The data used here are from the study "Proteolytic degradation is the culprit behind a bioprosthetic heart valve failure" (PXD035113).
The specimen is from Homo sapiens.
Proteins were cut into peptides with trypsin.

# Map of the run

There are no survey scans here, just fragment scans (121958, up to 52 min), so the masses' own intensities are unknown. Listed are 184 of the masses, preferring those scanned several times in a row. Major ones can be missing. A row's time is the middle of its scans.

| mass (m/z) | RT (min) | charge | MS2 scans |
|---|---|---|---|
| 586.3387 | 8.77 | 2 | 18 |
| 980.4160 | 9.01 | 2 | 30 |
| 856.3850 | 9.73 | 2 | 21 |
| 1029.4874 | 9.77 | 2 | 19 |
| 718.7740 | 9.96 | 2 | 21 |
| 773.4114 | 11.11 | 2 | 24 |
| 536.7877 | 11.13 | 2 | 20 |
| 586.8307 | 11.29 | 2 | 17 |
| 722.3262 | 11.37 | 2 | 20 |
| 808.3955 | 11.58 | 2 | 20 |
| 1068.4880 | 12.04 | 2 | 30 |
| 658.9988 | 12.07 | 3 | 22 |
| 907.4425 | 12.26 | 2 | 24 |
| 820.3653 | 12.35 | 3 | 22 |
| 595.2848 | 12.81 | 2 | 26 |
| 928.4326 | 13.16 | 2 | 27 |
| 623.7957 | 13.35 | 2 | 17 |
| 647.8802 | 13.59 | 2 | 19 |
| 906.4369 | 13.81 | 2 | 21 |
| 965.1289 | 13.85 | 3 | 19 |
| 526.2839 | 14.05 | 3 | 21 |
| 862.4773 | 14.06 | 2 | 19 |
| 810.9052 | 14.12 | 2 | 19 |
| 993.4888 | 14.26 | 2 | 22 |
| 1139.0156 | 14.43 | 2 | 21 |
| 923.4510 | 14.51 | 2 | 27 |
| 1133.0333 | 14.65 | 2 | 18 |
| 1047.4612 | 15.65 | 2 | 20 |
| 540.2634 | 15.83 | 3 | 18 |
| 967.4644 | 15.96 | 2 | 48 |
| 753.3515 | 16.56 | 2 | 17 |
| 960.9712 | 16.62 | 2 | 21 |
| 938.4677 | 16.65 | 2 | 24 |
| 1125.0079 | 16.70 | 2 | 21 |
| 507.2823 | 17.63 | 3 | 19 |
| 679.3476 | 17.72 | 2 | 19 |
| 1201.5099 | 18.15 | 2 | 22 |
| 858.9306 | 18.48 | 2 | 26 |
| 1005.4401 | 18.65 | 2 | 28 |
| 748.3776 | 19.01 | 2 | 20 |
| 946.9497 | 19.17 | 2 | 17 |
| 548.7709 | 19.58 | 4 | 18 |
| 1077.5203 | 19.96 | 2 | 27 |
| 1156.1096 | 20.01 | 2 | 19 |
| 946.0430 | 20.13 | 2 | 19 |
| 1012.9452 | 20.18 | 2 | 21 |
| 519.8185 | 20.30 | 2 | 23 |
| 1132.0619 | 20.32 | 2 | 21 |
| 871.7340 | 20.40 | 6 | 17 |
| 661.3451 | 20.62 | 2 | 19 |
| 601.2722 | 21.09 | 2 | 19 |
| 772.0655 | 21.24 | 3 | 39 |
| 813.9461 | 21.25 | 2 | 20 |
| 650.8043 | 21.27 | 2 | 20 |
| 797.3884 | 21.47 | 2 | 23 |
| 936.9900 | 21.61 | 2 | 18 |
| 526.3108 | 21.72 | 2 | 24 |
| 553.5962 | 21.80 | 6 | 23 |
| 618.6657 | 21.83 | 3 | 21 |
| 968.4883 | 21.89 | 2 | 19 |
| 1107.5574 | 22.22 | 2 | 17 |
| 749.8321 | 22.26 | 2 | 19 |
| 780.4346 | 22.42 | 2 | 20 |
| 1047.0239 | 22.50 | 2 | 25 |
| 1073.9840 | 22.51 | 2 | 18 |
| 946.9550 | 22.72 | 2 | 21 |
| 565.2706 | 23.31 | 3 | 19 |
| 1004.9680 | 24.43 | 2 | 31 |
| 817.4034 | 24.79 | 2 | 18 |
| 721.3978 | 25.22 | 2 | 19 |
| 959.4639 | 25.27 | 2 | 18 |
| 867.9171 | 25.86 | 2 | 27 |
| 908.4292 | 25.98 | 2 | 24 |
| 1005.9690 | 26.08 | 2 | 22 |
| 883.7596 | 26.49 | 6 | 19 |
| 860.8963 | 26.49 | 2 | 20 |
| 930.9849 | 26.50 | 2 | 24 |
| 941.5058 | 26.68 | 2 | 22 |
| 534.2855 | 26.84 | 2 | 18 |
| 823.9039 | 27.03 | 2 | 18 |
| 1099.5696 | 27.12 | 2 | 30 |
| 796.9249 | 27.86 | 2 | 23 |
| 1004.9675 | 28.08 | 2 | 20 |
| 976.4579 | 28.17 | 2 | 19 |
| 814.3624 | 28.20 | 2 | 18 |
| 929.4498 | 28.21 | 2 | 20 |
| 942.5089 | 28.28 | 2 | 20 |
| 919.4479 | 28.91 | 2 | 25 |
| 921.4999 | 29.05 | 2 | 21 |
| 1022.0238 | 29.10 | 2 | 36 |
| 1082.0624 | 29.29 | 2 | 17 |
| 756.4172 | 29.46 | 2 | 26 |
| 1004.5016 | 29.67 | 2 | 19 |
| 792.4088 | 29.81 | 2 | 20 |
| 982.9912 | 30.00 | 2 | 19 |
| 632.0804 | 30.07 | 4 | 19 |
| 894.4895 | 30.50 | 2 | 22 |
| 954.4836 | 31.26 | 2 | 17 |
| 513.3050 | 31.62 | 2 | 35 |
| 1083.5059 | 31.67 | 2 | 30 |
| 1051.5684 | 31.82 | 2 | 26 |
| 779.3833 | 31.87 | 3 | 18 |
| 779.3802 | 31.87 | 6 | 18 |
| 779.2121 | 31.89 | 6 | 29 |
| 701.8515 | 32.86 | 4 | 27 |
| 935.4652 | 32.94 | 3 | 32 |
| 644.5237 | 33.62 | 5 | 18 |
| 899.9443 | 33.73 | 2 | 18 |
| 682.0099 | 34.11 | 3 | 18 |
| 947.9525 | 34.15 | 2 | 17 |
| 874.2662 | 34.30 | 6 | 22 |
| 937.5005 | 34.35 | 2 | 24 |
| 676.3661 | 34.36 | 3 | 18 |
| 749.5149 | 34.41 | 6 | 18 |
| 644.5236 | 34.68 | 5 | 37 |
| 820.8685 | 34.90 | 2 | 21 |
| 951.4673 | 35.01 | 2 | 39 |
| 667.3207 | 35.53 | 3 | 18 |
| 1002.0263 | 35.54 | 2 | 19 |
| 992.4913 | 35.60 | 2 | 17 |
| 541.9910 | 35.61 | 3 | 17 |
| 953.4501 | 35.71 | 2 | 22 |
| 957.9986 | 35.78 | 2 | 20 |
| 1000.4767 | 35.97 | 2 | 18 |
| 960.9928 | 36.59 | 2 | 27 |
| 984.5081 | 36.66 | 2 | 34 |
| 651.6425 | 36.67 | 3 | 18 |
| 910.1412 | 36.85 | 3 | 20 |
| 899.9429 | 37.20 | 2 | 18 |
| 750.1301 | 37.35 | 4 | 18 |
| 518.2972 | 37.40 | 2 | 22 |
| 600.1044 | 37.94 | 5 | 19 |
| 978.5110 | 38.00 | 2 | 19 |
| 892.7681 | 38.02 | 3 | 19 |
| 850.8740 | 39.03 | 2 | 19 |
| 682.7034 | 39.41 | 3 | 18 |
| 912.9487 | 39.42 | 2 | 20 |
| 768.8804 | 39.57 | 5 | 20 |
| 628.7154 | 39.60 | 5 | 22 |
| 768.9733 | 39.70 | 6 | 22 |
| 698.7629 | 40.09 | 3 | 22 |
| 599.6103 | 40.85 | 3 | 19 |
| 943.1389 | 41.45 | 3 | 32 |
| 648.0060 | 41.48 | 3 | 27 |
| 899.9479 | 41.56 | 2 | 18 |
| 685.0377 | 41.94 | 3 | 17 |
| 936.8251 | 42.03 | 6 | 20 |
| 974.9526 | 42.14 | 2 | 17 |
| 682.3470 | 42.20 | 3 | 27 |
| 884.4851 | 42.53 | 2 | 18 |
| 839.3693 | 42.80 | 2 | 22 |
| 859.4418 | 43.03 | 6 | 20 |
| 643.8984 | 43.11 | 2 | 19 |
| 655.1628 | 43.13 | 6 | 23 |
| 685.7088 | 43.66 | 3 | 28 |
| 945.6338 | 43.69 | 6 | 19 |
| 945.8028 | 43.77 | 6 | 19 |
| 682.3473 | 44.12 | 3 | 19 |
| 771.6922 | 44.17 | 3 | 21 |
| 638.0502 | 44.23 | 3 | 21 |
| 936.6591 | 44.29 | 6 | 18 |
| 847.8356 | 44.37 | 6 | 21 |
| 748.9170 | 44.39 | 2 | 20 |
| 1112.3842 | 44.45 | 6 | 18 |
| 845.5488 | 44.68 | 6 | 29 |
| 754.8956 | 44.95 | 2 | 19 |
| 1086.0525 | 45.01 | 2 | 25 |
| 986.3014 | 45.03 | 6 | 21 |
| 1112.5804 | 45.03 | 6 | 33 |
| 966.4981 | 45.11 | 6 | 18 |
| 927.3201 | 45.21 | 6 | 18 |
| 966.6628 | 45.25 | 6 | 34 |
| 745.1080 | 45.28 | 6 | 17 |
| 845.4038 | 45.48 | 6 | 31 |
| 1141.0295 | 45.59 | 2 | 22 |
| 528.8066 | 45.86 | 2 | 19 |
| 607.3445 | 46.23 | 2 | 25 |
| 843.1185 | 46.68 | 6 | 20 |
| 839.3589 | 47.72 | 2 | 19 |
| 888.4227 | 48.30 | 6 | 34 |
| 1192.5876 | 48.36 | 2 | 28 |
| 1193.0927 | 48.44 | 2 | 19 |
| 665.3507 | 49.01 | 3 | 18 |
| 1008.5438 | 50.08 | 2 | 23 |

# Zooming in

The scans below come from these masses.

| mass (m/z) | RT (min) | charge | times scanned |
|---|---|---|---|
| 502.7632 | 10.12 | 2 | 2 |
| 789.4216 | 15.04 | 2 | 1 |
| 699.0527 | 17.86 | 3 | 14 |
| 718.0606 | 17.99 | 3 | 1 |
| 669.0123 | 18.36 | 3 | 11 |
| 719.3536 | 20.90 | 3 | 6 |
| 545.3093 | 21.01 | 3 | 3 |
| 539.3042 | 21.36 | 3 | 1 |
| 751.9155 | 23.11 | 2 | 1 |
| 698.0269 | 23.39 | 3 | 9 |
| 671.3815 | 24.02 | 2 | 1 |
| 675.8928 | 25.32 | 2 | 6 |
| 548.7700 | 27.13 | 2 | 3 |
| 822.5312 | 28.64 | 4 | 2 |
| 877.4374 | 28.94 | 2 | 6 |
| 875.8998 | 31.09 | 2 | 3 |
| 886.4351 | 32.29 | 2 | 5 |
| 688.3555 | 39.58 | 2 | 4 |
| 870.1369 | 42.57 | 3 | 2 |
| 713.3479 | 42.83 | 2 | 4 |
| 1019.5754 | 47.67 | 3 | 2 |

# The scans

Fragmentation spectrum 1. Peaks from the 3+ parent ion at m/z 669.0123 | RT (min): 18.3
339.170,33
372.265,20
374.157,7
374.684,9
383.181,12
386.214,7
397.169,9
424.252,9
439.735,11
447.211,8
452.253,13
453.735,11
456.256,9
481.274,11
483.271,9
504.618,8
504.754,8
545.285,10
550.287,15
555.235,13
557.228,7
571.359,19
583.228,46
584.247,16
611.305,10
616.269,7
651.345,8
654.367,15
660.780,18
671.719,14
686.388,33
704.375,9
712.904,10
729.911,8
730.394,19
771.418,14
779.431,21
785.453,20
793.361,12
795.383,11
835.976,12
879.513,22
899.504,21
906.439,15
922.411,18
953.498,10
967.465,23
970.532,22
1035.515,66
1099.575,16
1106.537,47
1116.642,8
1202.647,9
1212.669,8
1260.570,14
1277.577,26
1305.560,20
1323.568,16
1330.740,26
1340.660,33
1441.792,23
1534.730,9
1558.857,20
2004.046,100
Interpretation: GEC(cam)HVPILEANVDAQPKK (confident)
Peak labels:
  372.265 y_3
  397.169 internal C(cam)HV
  453.735 b_8^2
  550.287 y_10^2
  555.235 a_5
  571.359 y_5
  583.228 b_5
  654.367 y_12-H2O^2
  686.388 y_6
  785.453 y_7
  793.361 b_7
  899.504 y_8
  906.439 b_8
  953.498 y_9-NH3
  970.532 y_9
  1099.575 y_10
  1106.537 b_10
  1212.669 y_11

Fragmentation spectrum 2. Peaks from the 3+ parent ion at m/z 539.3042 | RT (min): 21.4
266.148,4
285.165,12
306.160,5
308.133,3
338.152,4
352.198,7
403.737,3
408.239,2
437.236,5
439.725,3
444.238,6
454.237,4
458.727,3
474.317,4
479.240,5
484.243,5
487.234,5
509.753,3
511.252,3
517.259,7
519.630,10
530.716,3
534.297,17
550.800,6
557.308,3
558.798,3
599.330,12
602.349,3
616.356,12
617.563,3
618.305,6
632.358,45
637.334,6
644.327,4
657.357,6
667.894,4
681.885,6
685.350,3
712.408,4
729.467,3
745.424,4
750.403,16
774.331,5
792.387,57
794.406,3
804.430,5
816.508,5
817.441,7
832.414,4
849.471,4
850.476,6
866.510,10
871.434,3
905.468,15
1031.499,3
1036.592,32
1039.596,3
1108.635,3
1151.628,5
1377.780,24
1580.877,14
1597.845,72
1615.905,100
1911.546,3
Interpretation: no confident match

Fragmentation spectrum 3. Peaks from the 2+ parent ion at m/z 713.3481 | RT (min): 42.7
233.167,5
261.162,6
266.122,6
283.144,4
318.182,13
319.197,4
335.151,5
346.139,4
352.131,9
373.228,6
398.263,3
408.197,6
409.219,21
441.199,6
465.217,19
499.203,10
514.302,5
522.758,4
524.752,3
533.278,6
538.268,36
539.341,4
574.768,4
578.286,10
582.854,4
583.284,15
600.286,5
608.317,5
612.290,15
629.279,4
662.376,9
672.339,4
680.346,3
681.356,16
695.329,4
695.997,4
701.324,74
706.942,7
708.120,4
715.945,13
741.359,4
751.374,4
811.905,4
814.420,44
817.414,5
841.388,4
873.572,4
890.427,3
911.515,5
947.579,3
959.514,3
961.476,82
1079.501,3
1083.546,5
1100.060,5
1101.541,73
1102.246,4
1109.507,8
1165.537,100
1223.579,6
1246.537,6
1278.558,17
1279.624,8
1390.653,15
Interpretation: FLGM(ox)FLYEYAR (confident)
Peak labels:
  233.167 a_2
  261.162 b_2
  318.182 b_3
  352.131 internal GM(ox)F
  408.197 internal M(ox)FL
  409.219 y_3
  465.217 b_4
  538.268 y_4
  574.768 y_9-NH3^2
  612.290 b_5
  701.324 y_5
  814.420 y_6
  961.476 y_7
  1101.541 y_9-CH4SO
  1165.537 y_9

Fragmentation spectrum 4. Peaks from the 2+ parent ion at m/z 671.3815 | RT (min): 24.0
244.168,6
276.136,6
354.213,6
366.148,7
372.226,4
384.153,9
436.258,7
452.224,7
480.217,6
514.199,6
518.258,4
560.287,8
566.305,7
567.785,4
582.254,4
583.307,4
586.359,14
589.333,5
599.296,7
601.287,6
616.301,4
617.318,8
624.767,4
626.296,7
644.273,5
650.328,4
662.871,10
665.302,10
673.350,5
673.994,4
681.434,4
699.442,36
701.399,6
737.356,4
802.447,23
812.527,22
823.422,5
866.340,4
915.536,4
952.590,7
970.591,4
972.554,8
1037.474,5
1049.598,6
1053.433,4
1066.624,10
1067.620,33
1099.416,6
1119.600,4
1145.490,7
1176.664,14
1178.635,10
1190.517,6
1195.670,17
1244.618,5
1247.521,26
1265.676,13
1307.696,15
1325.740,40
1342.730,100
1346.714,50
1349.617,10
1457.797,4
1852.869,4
Interpretation: FQNS(-h2o)AILTIQPK (probable)
Peak labels:
  244.168 y_2
  276.136 b_2
  354.213 y_3-H2O
  372.226 y_3
  586.359 y_5
  589.333 y_11-NH3^2
  626.296 b_6-NH3
  662.871 precursor-NH3^2
  681.434 y_6-H2O
  699.442 y_6
  812.527 y_7
  952.590 y_9
  1049.598 y_10-NH3
  1066.624 y_10
  1176.664 y_11-H2O
  1178.635 b_11-NH3
  1195.670 b_11

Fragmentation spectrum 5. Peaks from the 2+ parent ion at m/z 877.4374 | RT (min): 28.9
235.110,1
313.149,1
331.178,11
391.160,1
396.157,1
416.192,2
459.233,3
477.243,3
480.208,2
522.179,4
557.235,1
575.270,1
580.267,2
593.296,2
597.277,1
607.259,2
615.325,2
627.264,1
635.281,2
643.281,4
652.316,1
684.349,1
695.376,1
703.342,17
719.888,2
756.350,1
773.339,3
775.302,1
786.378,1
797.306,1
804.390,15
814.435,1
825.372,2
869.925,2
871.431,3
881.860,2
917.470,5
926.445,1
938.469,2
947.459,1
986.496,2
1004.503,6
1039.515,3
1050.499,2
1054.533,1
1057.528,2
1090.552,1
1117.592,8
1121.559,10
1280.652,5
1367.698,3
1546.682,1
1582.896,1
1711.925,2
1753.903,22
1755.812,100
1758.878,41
Interpretation: no peptide assigned

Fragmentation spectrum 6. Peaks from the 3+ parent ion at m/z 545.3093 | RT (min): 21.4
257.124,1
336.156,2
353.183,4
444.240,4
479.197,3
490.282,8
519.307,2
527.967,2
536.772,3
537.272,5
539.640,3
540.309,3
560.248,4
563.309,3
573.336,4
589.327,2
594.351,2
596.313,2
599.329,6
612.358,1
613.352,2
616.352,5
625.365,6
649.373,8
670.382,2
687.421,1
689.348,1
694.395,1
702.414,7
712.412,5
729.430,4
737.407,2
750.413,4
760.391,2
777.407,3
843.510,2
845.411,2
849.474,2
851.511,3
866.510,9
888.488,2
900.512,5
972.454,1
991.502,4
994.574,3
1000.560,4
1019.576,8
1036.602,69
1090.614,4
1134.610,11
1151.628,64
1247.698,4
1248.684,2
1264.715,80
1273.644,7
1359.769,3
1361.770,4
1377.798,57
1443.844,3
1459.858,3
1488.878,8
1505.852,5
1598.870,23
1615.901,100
Interpretation: QQILDGLHLTSRPR (confident)
Peak labels:
  257.124 b_2
  353.183 b_3-NH3
  444.240 b_8-H2O^2
  539.640 precursor-NH3^3
  599.329 y_5-NH3
  616.352 y_5
  712.412 y_6-NH3
  729.430 y_6
  750.413 b_7-H2O
  849.474 y_7-NH3
  1000.560 b_9-H2O
  1019.576 y_9-NH3
  1036.602 y_9
  1134.610 y_10-NH3
  1151.628 y_10
  1247.698 y_11-NH3
  1264.715 y_11
  1377.798 y_12
  1505.852 y_13

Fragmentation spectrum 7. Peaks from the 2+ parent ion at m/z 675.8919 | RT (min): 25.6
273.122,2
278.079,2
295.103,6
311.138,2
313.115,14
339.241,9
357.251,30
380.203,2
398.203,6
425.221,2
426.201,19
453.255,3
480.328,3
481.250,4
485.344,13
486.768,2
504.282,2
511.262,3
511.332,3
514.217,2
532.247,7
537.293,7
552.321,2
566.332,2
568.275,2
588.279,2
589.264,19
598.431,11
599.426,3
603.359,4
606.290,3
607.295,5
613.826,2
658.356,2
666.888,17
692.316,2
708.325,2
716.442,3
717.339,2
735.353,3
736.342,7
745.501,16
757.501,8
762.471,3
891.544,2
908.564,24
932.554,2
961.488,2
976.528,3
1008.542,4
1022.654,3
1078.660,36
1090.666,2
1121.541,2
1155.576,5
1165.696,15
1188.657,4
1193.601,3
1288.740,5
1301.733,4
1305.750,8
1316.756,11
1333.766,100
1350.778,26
Interpretation: (cam)-QSGLYFIKPLK (possible)
Peak labels:
  273.122 b_2
  311.138 internal YF
  313.115 b_3-NH3
  339.241 y_3-H2O
  357.251 y_3
  425.221 b_4-H2O
  426.201 b_4-NH3
  481.250 internal GLYF
  485.344 y_4
  511.332 y_8^2
  537.293 b_9-H2O^2
  552.321 internal YFIK
  588.279 b_5-H2O
  589.264 b_5-NH3
  598.431 y_5
  606.290 b_5
  666.888 precursor-H2O^2
  735.353 b_6-H2O
  736.342 b_6-NH3
  745.501 y_6
  891.544 y_7-NH3
  908.564 y_7
  976.528 b_8-H2O
  1078.660 y_9
  1165.696 y_10
  1350.778 precursor

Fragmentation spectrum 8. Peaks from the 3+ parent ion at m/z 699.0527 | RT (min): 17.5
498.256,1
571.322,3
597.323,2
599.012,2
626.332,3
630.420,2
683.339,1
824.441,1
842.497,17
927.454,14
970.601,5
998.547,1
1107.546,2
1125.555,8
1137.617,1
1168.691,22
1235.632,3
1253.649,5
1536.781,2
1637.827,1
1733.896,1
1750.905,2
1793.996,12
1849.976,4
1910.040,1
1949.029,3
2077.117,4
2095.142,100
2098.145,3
Interpretation: VSDIRPGSDPTKPDATLVVK (confident)
Peak labels:
  498.256 internal PDATL
  571.322 b_5
  597.323 internal PDATLV
  630.420 y_6
  842.497 y_8
  927.454 b_9
  970.601 y_9
  998.547 y_19^2
  1107.546 b_11-H2O
  1125.555 b_11
  1168.691 y_11
  1235.632 b_12-H2O
  1253.649 b_12
  1536.781 b_15
  1637.827 b_16
  1733.896 b_17-NH3
  1750.905 b_17
  1793.996 y_17
  1849.976 b_18
  1949.029 b_19
  2095.142 precursor

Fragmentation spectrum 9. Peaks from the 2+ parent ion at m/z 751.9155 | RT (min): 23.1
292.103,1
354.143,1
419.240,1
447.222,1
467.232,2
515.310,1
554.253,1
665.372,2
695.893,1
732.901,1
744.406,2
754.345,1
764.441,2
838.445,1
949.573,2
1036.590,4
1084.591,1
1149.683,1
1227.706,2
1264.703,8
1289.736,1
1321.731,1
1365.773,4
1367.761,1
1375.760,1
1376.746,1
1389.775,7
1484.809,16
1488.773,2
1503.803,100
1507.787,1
Interpretation: HTDLSGKVFVFPR (probable)
Peak labels:
  354.143 b_3
  419.240 y_3
  467.232 b_4
  554.253 b_5
  665.372 y_5
  764.441 y_6
  838.445 b_8
  949.573 y_8
  1036.590 y_9
  1084.591 b_10
  1149.683 y_10
  1264.703 y_11
  1365.773 y_12

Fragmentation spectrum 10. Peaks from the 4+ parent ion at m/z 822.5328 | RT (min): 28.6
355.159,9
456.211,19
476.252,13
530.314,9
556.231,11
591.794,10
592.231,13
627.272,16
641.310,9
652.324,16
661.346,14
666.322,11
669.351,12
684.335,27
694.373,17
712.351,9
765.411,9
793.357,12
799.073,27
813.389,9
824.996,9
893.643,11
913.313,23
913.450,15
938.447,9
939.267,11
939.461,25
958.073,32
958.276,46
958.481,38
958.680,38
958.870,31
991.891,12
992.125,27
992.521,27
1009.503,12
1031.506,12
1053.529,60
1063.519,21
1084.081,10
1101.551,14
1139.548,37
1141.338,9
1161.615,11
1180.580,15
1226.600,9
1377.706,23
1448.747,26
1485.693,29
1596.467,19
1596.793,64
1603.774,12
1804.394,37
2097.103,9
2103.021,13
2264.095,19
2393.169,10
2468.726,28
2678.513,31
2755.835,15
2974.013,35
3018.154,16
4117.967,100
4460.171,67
Interpretation: no peptide assigned

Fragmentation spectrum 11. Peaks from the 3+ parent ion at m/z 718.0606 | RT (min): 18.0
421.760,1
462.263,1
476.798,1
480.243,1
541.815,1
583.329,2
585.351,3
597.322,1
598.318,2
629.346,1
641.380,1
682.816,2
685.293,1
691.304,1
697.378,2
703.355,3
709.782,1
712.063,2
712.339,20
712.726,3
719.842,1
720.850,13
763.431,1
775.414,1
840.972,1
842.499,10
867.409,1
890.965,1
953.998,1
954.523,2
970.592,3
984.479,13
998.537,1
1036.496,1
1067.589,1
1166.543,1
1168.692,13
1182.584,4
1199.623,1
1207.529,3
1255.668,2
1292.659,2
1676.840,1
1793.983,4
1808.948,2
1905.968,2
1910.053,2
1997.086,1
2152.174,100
Interpretation: (cam)-VSDIRPGSDPTKPDATLVVK (unlikely)
Peak labels:
  421.760 y_8^2
  476.798 y_9-H2O^2
  597.322 internal PDATLV
  712.063 precursor-H2O^3
  840.972 y_16^2
  842.499 y_8
  953.998 b_18^2
  970.592 y_9
  984.479 b_9
  998.537 y_19^2
  1168.692 y_11
  1182.584 b_11
  1292.659 b_12-H2O
  1676.840 b_16-H2O
  1793.983 y_17
  2152.174 precursor

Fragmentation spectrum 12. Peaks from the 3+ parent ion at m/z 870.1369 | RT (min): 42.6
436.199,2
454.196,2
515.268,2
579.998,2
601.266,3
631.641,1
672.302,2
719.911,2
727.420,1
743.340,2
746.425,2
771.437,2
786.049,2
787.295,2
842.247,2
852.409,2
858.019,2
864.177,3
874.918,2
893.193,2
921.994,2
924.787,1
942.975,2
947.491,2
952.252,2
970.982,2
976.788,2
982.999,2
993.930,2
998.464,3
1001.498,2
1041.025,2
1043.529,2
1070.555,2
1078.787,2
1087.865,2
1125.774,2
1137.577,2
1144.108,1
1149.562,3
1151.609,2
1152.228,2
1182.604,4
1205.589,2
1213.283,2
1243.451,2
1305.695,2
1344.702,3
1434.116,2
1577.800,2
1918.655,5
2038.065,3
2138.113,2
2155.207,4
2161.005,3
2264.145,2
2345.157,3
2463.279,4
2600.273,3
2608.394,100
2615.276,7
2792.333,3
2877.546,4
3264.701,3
Interpretation: (pyro)-QPSSAFAAFVKRAPSTWLTAYVVK (probable)
Peak labels:
  454.196 b_5
  601.266 b_6
  672.302 b_7
  743.340 b_8
  746.425 y_13^2
  1344.702 b_13
  2155.207 y_19
  2264.145 b_21
  2608.394 precursor

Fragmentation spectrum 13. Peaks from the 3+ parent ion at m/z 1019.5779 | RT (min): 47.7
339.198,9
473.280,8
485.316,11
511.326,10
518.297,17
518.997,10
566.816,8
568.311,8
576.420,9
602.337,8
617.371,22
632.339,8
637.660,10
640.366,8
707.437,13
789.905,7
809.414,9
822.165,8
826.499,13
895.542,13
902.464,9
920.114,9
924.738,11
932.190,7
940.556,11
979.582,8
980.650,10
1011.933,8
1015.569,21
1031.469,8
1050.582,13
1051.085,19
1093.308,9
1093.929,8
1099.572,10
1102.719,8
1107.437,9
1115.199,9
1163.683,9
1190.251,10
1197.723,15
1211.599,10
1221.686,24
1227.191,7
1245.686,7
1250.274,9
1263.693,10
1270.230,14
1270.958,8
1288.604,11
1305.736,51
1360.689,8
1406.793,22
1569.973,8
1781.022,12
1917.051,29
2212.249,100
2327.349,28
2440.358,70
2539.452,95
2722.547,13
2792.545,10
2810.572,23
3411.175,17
Interpretation: VFSLAVNLIAIDSQVLC(cam)GAVK(cam)WLILEK (unlikely); or VFSLAVNLIAID(cam)SQVLC(cam)GAVKWLILEK (unlikely); or VFSLAVNLIAIDSQVLC(cam)GAVKWLILE(cam)K (unlikely)
The site of the modification is ambiguous.
Peak labels (best match):
  518.297 b_5
  617.371 b_6
  826.499 b_8-H2O
  940.556 b_9-NH3
  1050.582 y_18^2
  1051.085 y_18^2 iso1
  1163.683 y_20^2
  1221.686 b_22^2
  1270.230 y_22^2
  1305.736 y_23^2
  2440.358 y_21
  2539.452 y_22
  2792.545 y_25-H2O
  2810.572 y_25

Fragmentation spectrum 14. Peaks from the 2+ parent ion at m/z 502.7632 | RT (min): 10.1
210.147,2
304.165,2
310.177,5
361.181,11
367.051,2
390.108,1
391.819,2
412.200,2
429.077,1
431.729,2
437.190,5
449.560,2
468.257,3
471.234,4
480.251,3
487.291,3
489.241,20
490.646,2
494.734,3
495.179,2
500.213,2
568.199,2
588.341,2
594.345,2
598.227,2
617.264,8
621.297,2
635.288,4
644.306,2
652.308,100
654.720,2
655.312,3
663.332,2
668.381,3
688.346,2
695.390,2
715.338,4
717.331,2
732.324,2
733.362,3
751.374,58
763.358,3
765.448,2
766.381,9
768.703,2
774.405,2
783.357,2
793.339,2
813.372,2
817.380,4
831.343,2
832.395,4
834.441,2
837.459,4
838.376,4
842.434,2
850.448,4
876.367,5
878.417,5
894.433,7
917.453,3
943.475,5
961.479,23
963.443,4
Interpretation: AT(-h2o)VVYQGER (probable)
Peak labels:
  304.165 y_2
  361.181 y_3
  471.234 y_4-H2O
  489.241 y_4
  635.288 y_5-NH3
  652.308 y_5
  733.362 y_6-H2O
  751.374 y_6
  813.372 b_8-NH3
  850.448 y_7

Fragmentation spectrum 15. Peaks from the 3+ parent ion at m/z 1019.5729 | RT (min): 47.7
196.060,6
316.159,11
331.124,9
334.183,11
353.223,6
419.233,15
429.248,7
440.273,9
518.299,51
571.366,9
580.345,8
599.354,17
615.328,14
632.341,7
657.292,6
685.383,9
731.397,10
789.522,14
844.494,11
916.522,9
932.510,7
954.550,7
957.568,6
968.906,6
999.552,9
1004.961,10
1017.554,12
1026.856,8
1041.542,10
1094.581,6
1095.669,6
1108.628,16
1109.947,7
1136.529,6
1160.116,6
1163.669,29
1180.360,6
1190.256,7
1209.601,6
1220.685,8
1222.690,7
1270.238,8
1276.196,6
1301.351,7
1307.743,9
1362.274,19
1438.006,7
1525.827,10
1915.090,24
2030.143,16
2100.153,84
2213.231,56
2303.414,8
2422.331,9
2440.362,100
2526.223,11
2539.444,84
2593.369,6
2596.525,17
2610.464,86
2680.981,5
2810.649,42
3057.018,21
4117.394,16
Interpretation: VFSLAVNLIAIDSQVLC(cam)GAVK(cam)WLILEK (unlikely); or VFSLAVNLIAID(cam)SQVLC(cam)GAVKWLILEK (unlikely); or VFSLAVNLIAIDSQVLC(cam)GAVKWLILE(cam)K (unlikely)
The site of the modification is ambiguous.
Peak labels (best match):
  331.124 internal DSQ
  429.248 b_4-H2O
  518.299 b_5
  599.354 b_6-H2O
  731.397 b_7
  844.494 b_8
  957.568 b_9
  1163.669 y_20^2
  1220.685 y_21^2
  1270.238 y_22^2
  1362.274 y_24^2
  2100.153 y_18
  2213.231 y_19
  2422.331 y_21-H2O
  2440.362 y_21
  2539.444 y_22
  2610.464 y_23

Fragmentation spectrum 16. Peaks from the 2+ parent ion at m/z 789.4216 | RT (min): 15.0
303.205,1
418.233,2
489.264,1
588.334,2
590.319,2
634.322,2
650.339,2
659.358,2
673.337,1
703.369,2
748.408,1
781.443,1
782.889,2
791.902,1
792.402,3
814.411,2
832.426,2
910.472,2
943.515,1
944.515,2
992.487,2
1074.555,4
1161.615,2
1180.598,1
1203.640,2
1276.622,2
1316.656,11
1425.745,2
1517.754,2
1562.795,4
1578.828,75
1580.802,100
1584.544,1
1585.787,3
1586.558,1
Interpretation: not identified

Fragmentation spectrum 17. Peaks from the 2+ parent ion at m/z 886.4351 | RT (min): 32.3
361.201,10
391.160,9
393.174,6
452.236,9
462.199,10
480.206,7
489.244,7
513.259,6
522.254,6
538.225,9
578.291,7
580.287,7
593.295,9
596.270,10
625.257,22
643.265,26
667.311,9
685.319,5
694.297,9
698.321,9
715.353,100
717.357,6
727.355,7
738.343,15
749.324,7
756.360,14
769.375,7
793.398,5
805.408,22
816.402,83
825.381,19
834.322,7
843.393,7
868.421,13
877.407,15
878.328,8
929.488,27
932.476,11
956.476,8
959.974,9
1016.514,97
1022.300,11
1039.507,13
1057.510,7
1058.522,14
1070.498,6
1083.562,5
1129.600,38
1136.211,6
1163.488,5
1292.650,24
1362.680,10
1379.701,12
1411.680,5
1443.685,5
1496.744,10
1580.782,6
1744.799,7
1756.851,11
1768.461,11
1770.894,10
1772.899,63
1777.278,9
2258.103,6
Interpretation: YAASSYLSLTPEQWR (confident)
Peak labels:
  361.201 y_2
  393.174 b_4
  462.199 b_5-H2O
  480.206 b_5
  625.257 b_6-H2O
  643.265 b_6
  698.321 y_5-NH3
  715.353 y_5
  738.343 b_7-H2O
  756.360 b_7
  769.375 y_13^2
  816.402 y_6
  825.381 b_8-H2O
  843.393 b_8
  929.488 y_7
  956.476 b_9
  1016.514 y_8
  1039.507 b_10-H2O
  1057.510 b_10
  1129.600 y_9
  1292.650 y_10
  1362.680 y_11-NH3
  1379.701 y_11
  1411.680 b_13

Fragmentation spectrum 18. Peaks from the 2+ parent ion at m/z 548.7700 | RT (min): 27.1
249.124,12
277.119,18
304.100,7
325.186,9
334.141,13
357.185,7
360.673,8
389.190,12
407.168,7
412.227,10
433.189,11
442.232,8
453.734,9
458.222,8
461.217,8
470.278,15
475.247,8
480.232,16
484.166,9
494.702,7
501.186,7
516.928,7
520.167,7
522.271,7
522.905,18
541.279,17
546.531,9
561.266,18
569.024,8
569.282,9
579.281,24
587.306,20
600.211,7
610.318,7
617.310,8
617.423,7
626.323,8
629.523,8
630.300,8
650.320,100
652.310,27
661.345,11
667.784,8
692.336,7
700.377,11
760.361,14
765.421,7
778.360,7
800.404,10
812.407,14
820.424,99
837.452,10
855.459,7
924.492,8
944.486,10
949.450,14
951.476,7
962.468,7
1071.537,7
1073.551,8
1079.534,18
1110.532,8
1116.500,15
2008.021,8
Interpretation: FEGIACEISK (confident)
Peak labels:
  249.124 a_2
  277.119 b_2
  334.141 b_3
  561.266 y_5-H2O
  579.281 y_5
  650.320 y_6
  820.424 y_8

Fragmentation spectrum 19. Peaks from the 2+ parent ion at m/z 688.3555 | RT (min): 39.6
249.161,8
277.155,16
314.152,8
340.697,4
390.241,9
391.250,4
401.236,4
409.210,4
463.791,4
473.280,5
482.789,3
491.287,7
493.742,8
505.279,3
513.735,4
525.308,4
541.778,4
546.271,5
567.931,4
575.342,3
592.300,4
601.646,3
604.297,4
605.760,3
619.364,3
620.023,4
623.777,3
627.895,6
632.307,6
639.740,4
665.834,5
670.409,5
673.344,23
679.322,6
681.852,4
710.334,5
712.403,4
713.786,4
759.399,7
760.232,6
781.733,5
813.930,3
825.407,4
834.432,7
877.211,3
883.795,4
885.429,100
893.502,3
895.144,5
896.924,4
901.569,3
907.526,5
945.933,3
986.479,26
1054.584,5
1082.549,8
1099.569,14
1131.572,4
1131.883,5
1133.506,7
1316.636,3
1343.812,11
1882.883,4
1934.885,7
Interpretation: LYLTPDGFFFR (probable)
Peak labels:
  249.161 a_2
  277.155 b_2
  390.241 b_3
  473.280 b_4-H2O
  491.287 b_4
  493.742 y_8^2
  541.778 y_9-NH3^2
  673.344 y_5
  885.429 y_7
  986.479 y_8
  1082.549 y_9-NH3
  1099.569 y_9

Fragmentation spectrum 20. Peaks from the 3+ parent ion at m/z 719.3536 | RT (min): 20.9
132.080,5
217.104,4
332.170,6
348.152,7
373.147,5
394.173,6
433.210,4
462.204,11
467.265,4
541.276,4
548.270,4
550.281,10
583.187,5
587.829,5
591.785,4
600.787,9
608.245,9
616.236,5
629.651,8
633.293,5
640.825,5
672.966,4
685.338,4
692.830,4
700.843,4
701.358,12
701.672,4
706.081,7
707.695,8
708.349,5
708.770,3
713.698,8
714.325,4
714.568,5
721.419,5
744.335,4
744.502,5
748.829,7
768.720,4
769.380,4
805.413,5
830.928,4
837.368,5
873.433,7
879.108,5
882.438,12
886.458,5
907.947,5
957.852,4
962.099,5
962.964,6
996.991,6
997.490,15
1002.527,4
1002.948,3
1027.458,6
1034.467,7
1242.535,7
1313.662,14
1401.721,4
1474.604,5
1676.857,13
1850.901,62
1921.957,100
Interpretation: YAASSYLSLTPEQW(diox)KSHR (likely)
Peak labels:
  462.204 b_5-H2O
  591.785 y_9-H2O^2
  600.787 y_9^2
  700.843 y_11^2
  873.433 y_6
  882.438 y_14^2
  996.991 y_17^2
  1313.662 y_10
  1676.857 y_13
  1850.901 y_15
  1921.957 y_16

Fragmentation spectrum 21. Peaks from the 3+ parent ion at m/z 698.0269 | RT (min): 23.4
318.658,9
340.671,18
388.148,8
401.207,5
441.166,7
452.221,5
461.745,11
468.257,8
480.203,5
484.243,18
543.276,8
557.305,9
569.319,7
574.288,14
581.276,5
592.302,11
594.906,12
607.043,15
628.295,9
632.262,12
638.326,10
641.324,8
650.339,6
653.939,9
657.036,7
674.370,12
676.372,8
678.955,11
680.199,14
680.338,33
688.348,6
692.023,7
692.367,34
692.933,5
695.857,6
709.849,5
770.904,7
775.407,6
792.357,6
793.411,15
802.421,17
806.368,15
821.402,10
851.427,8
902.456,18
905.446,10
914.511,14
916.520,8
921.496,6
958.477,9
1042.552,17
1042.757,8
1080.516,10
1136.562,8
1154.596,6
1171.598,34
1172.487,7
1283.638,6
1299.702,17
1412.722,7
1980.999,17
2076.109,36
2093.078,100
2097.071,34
Interpretation: LHTEAQIQEE(-h2o)GTVVELTGR (unlikely); or LHTEAQIQEEGT(-h2o)VVELTGR (unlikely); or LHTEAQIQEEGTVVELT(-h2o)GR (unlikely)
The site of the modification is ambiguous.
Peak labels (best match):
  340.671 b_6^2
  557.305 y_5-H2O
  581.276 b_10^2
  641.324 y_12-H2O^2
  650.339 y_12^2
  674.370 y_6
  680.338 b_6
  692.023 precursor-H2O^3
  709.849 b_13^2
  770.904 y_14^2
  775.407 b_7-H2O
  793.411 b_7
  914.511 y_9-NH3
  921.496 b_8
  1042.552 y_10
  1171.598 y_11
  1412.722 y_13

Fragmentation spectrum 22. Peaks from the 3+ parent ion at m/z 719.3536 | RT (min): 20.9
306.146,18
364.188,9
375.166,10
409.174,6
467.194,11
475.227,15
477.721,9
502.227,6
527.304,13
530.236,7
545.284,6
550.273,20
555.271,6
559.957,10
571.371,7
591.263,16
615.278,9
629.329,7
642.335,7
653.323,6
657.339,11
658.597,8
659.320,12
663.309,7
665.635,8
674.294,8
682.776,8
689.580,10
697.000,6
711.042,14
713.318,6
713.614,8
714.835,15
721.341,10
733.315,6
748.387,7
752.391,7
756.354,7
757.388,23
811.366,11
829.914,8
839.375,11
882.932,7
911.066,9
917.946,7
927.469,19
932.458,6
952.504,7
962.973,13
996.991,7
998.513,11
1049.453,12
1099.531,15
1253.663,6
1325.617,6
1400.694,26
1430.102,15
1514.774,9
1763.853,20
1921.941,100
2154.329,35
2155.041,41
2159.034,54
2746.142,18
Interpretation: YAASSYLSLTPEQW(diox)KSHR (probable)
Peak labels:
  306.146 b_3
  364.188 y_5-H2O^2
  375.166 b_4-H2O
  409.174 internal ASSY
  475.227 internal QW(diox)K
  527.304 y_4
  550.273 y_8^2
  657.339 y_10^2
  748.387 y_12-H2O^2
  756.354 b_7
  757.388 y_12^2
  829.914 y_13-H2O^2
  996.991 y_17^2
  1099.531 y_8
  1400.694 y_11
  1763.853 y_14
  1921.941 y_16

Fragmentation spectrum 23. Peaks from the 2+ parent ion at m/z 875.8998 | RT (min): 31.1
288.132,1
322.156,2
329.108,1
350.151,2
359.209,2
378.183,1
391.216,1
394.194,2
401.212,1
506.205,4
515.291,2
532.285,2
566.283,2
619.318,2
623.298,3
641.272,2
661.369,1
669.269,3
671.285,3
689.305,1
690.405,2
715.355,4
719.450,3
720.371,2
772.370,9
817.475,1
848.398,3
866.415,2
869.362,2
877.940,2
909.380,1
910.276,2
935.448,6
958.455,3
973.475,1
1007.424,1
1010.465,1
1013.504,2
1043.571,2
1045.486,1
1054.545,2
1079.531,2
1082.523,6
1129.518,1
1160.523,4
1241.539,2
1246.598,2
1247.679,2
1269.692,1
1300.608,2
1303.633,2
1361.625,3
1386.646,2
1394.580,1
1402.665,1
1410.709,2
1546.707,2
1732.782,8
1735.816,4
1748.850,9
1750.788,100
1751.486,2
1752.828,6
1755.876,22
Interpretation: GFWDYFSQTSGDKGR (probable)
Peak labels:
  506.205 b_4
  532.285 y_5
  619.318 y_6
  623.298 y_11^2
  641.272 a_5
  669.269 b_5
  720.371 y_7
  1082.523 y_10
  1546.707 y_13
  1750.788 precursor

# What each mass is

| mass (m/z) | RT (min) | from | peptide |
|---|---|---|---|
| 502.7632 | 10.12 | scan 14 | AT(-h2o)VVYQGER |
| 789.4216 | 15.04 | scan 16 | unknown |
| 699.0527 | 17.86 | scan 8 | VSDIRPGSDPTKPDATLVVK |
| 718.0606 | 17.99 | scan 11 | (cam)-VSDIRPGSDPTKPDATLVVK (only a guess) |
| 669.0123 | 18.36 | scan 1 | GEC(cam)HVPILEANVDAQPKK |
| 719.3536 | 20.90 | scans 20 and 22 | YAASSYLSLTPEQW(diox)KSHR |
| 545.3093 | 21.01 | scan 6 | QQILDGLHLTSRPR |
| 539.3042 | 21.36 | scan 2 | unknown |
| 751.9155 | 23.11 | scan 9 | HTDLSGKVFVFPR |
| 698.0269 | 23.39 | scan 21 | LHTEAQIQEE(-h2o)GTVVELTGR (only a guess) |
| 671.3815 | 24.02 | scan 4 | FQNS(-h2o)AILTIQPK |
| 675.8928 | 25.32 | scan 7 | (cam)-QSGLYFIKPLK (only a guess) |
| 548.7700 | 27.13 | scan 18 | FEGIACEISK |
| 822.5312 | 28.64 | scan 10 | unknown |
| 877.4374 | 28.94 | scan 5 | unknown |
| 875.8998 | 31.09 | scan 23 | GFWDYFSQTSGDKGR |
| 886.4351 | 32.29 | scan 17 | YAASSYLSLTPEQWR |
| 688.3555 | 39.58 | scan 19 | LYLTPDGFFFR |
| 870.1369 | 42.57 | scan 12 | (pyro)-QPSSAFAAFVKRAPSTWLTAYVVK |
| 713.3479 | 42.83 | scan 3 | FLGM(ox)FLYEYAR |
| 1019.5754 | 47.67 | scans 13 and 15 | VFSLAVNLIAIDSQVLC(cam)GAVK(cam)WLILEK (only a guess) |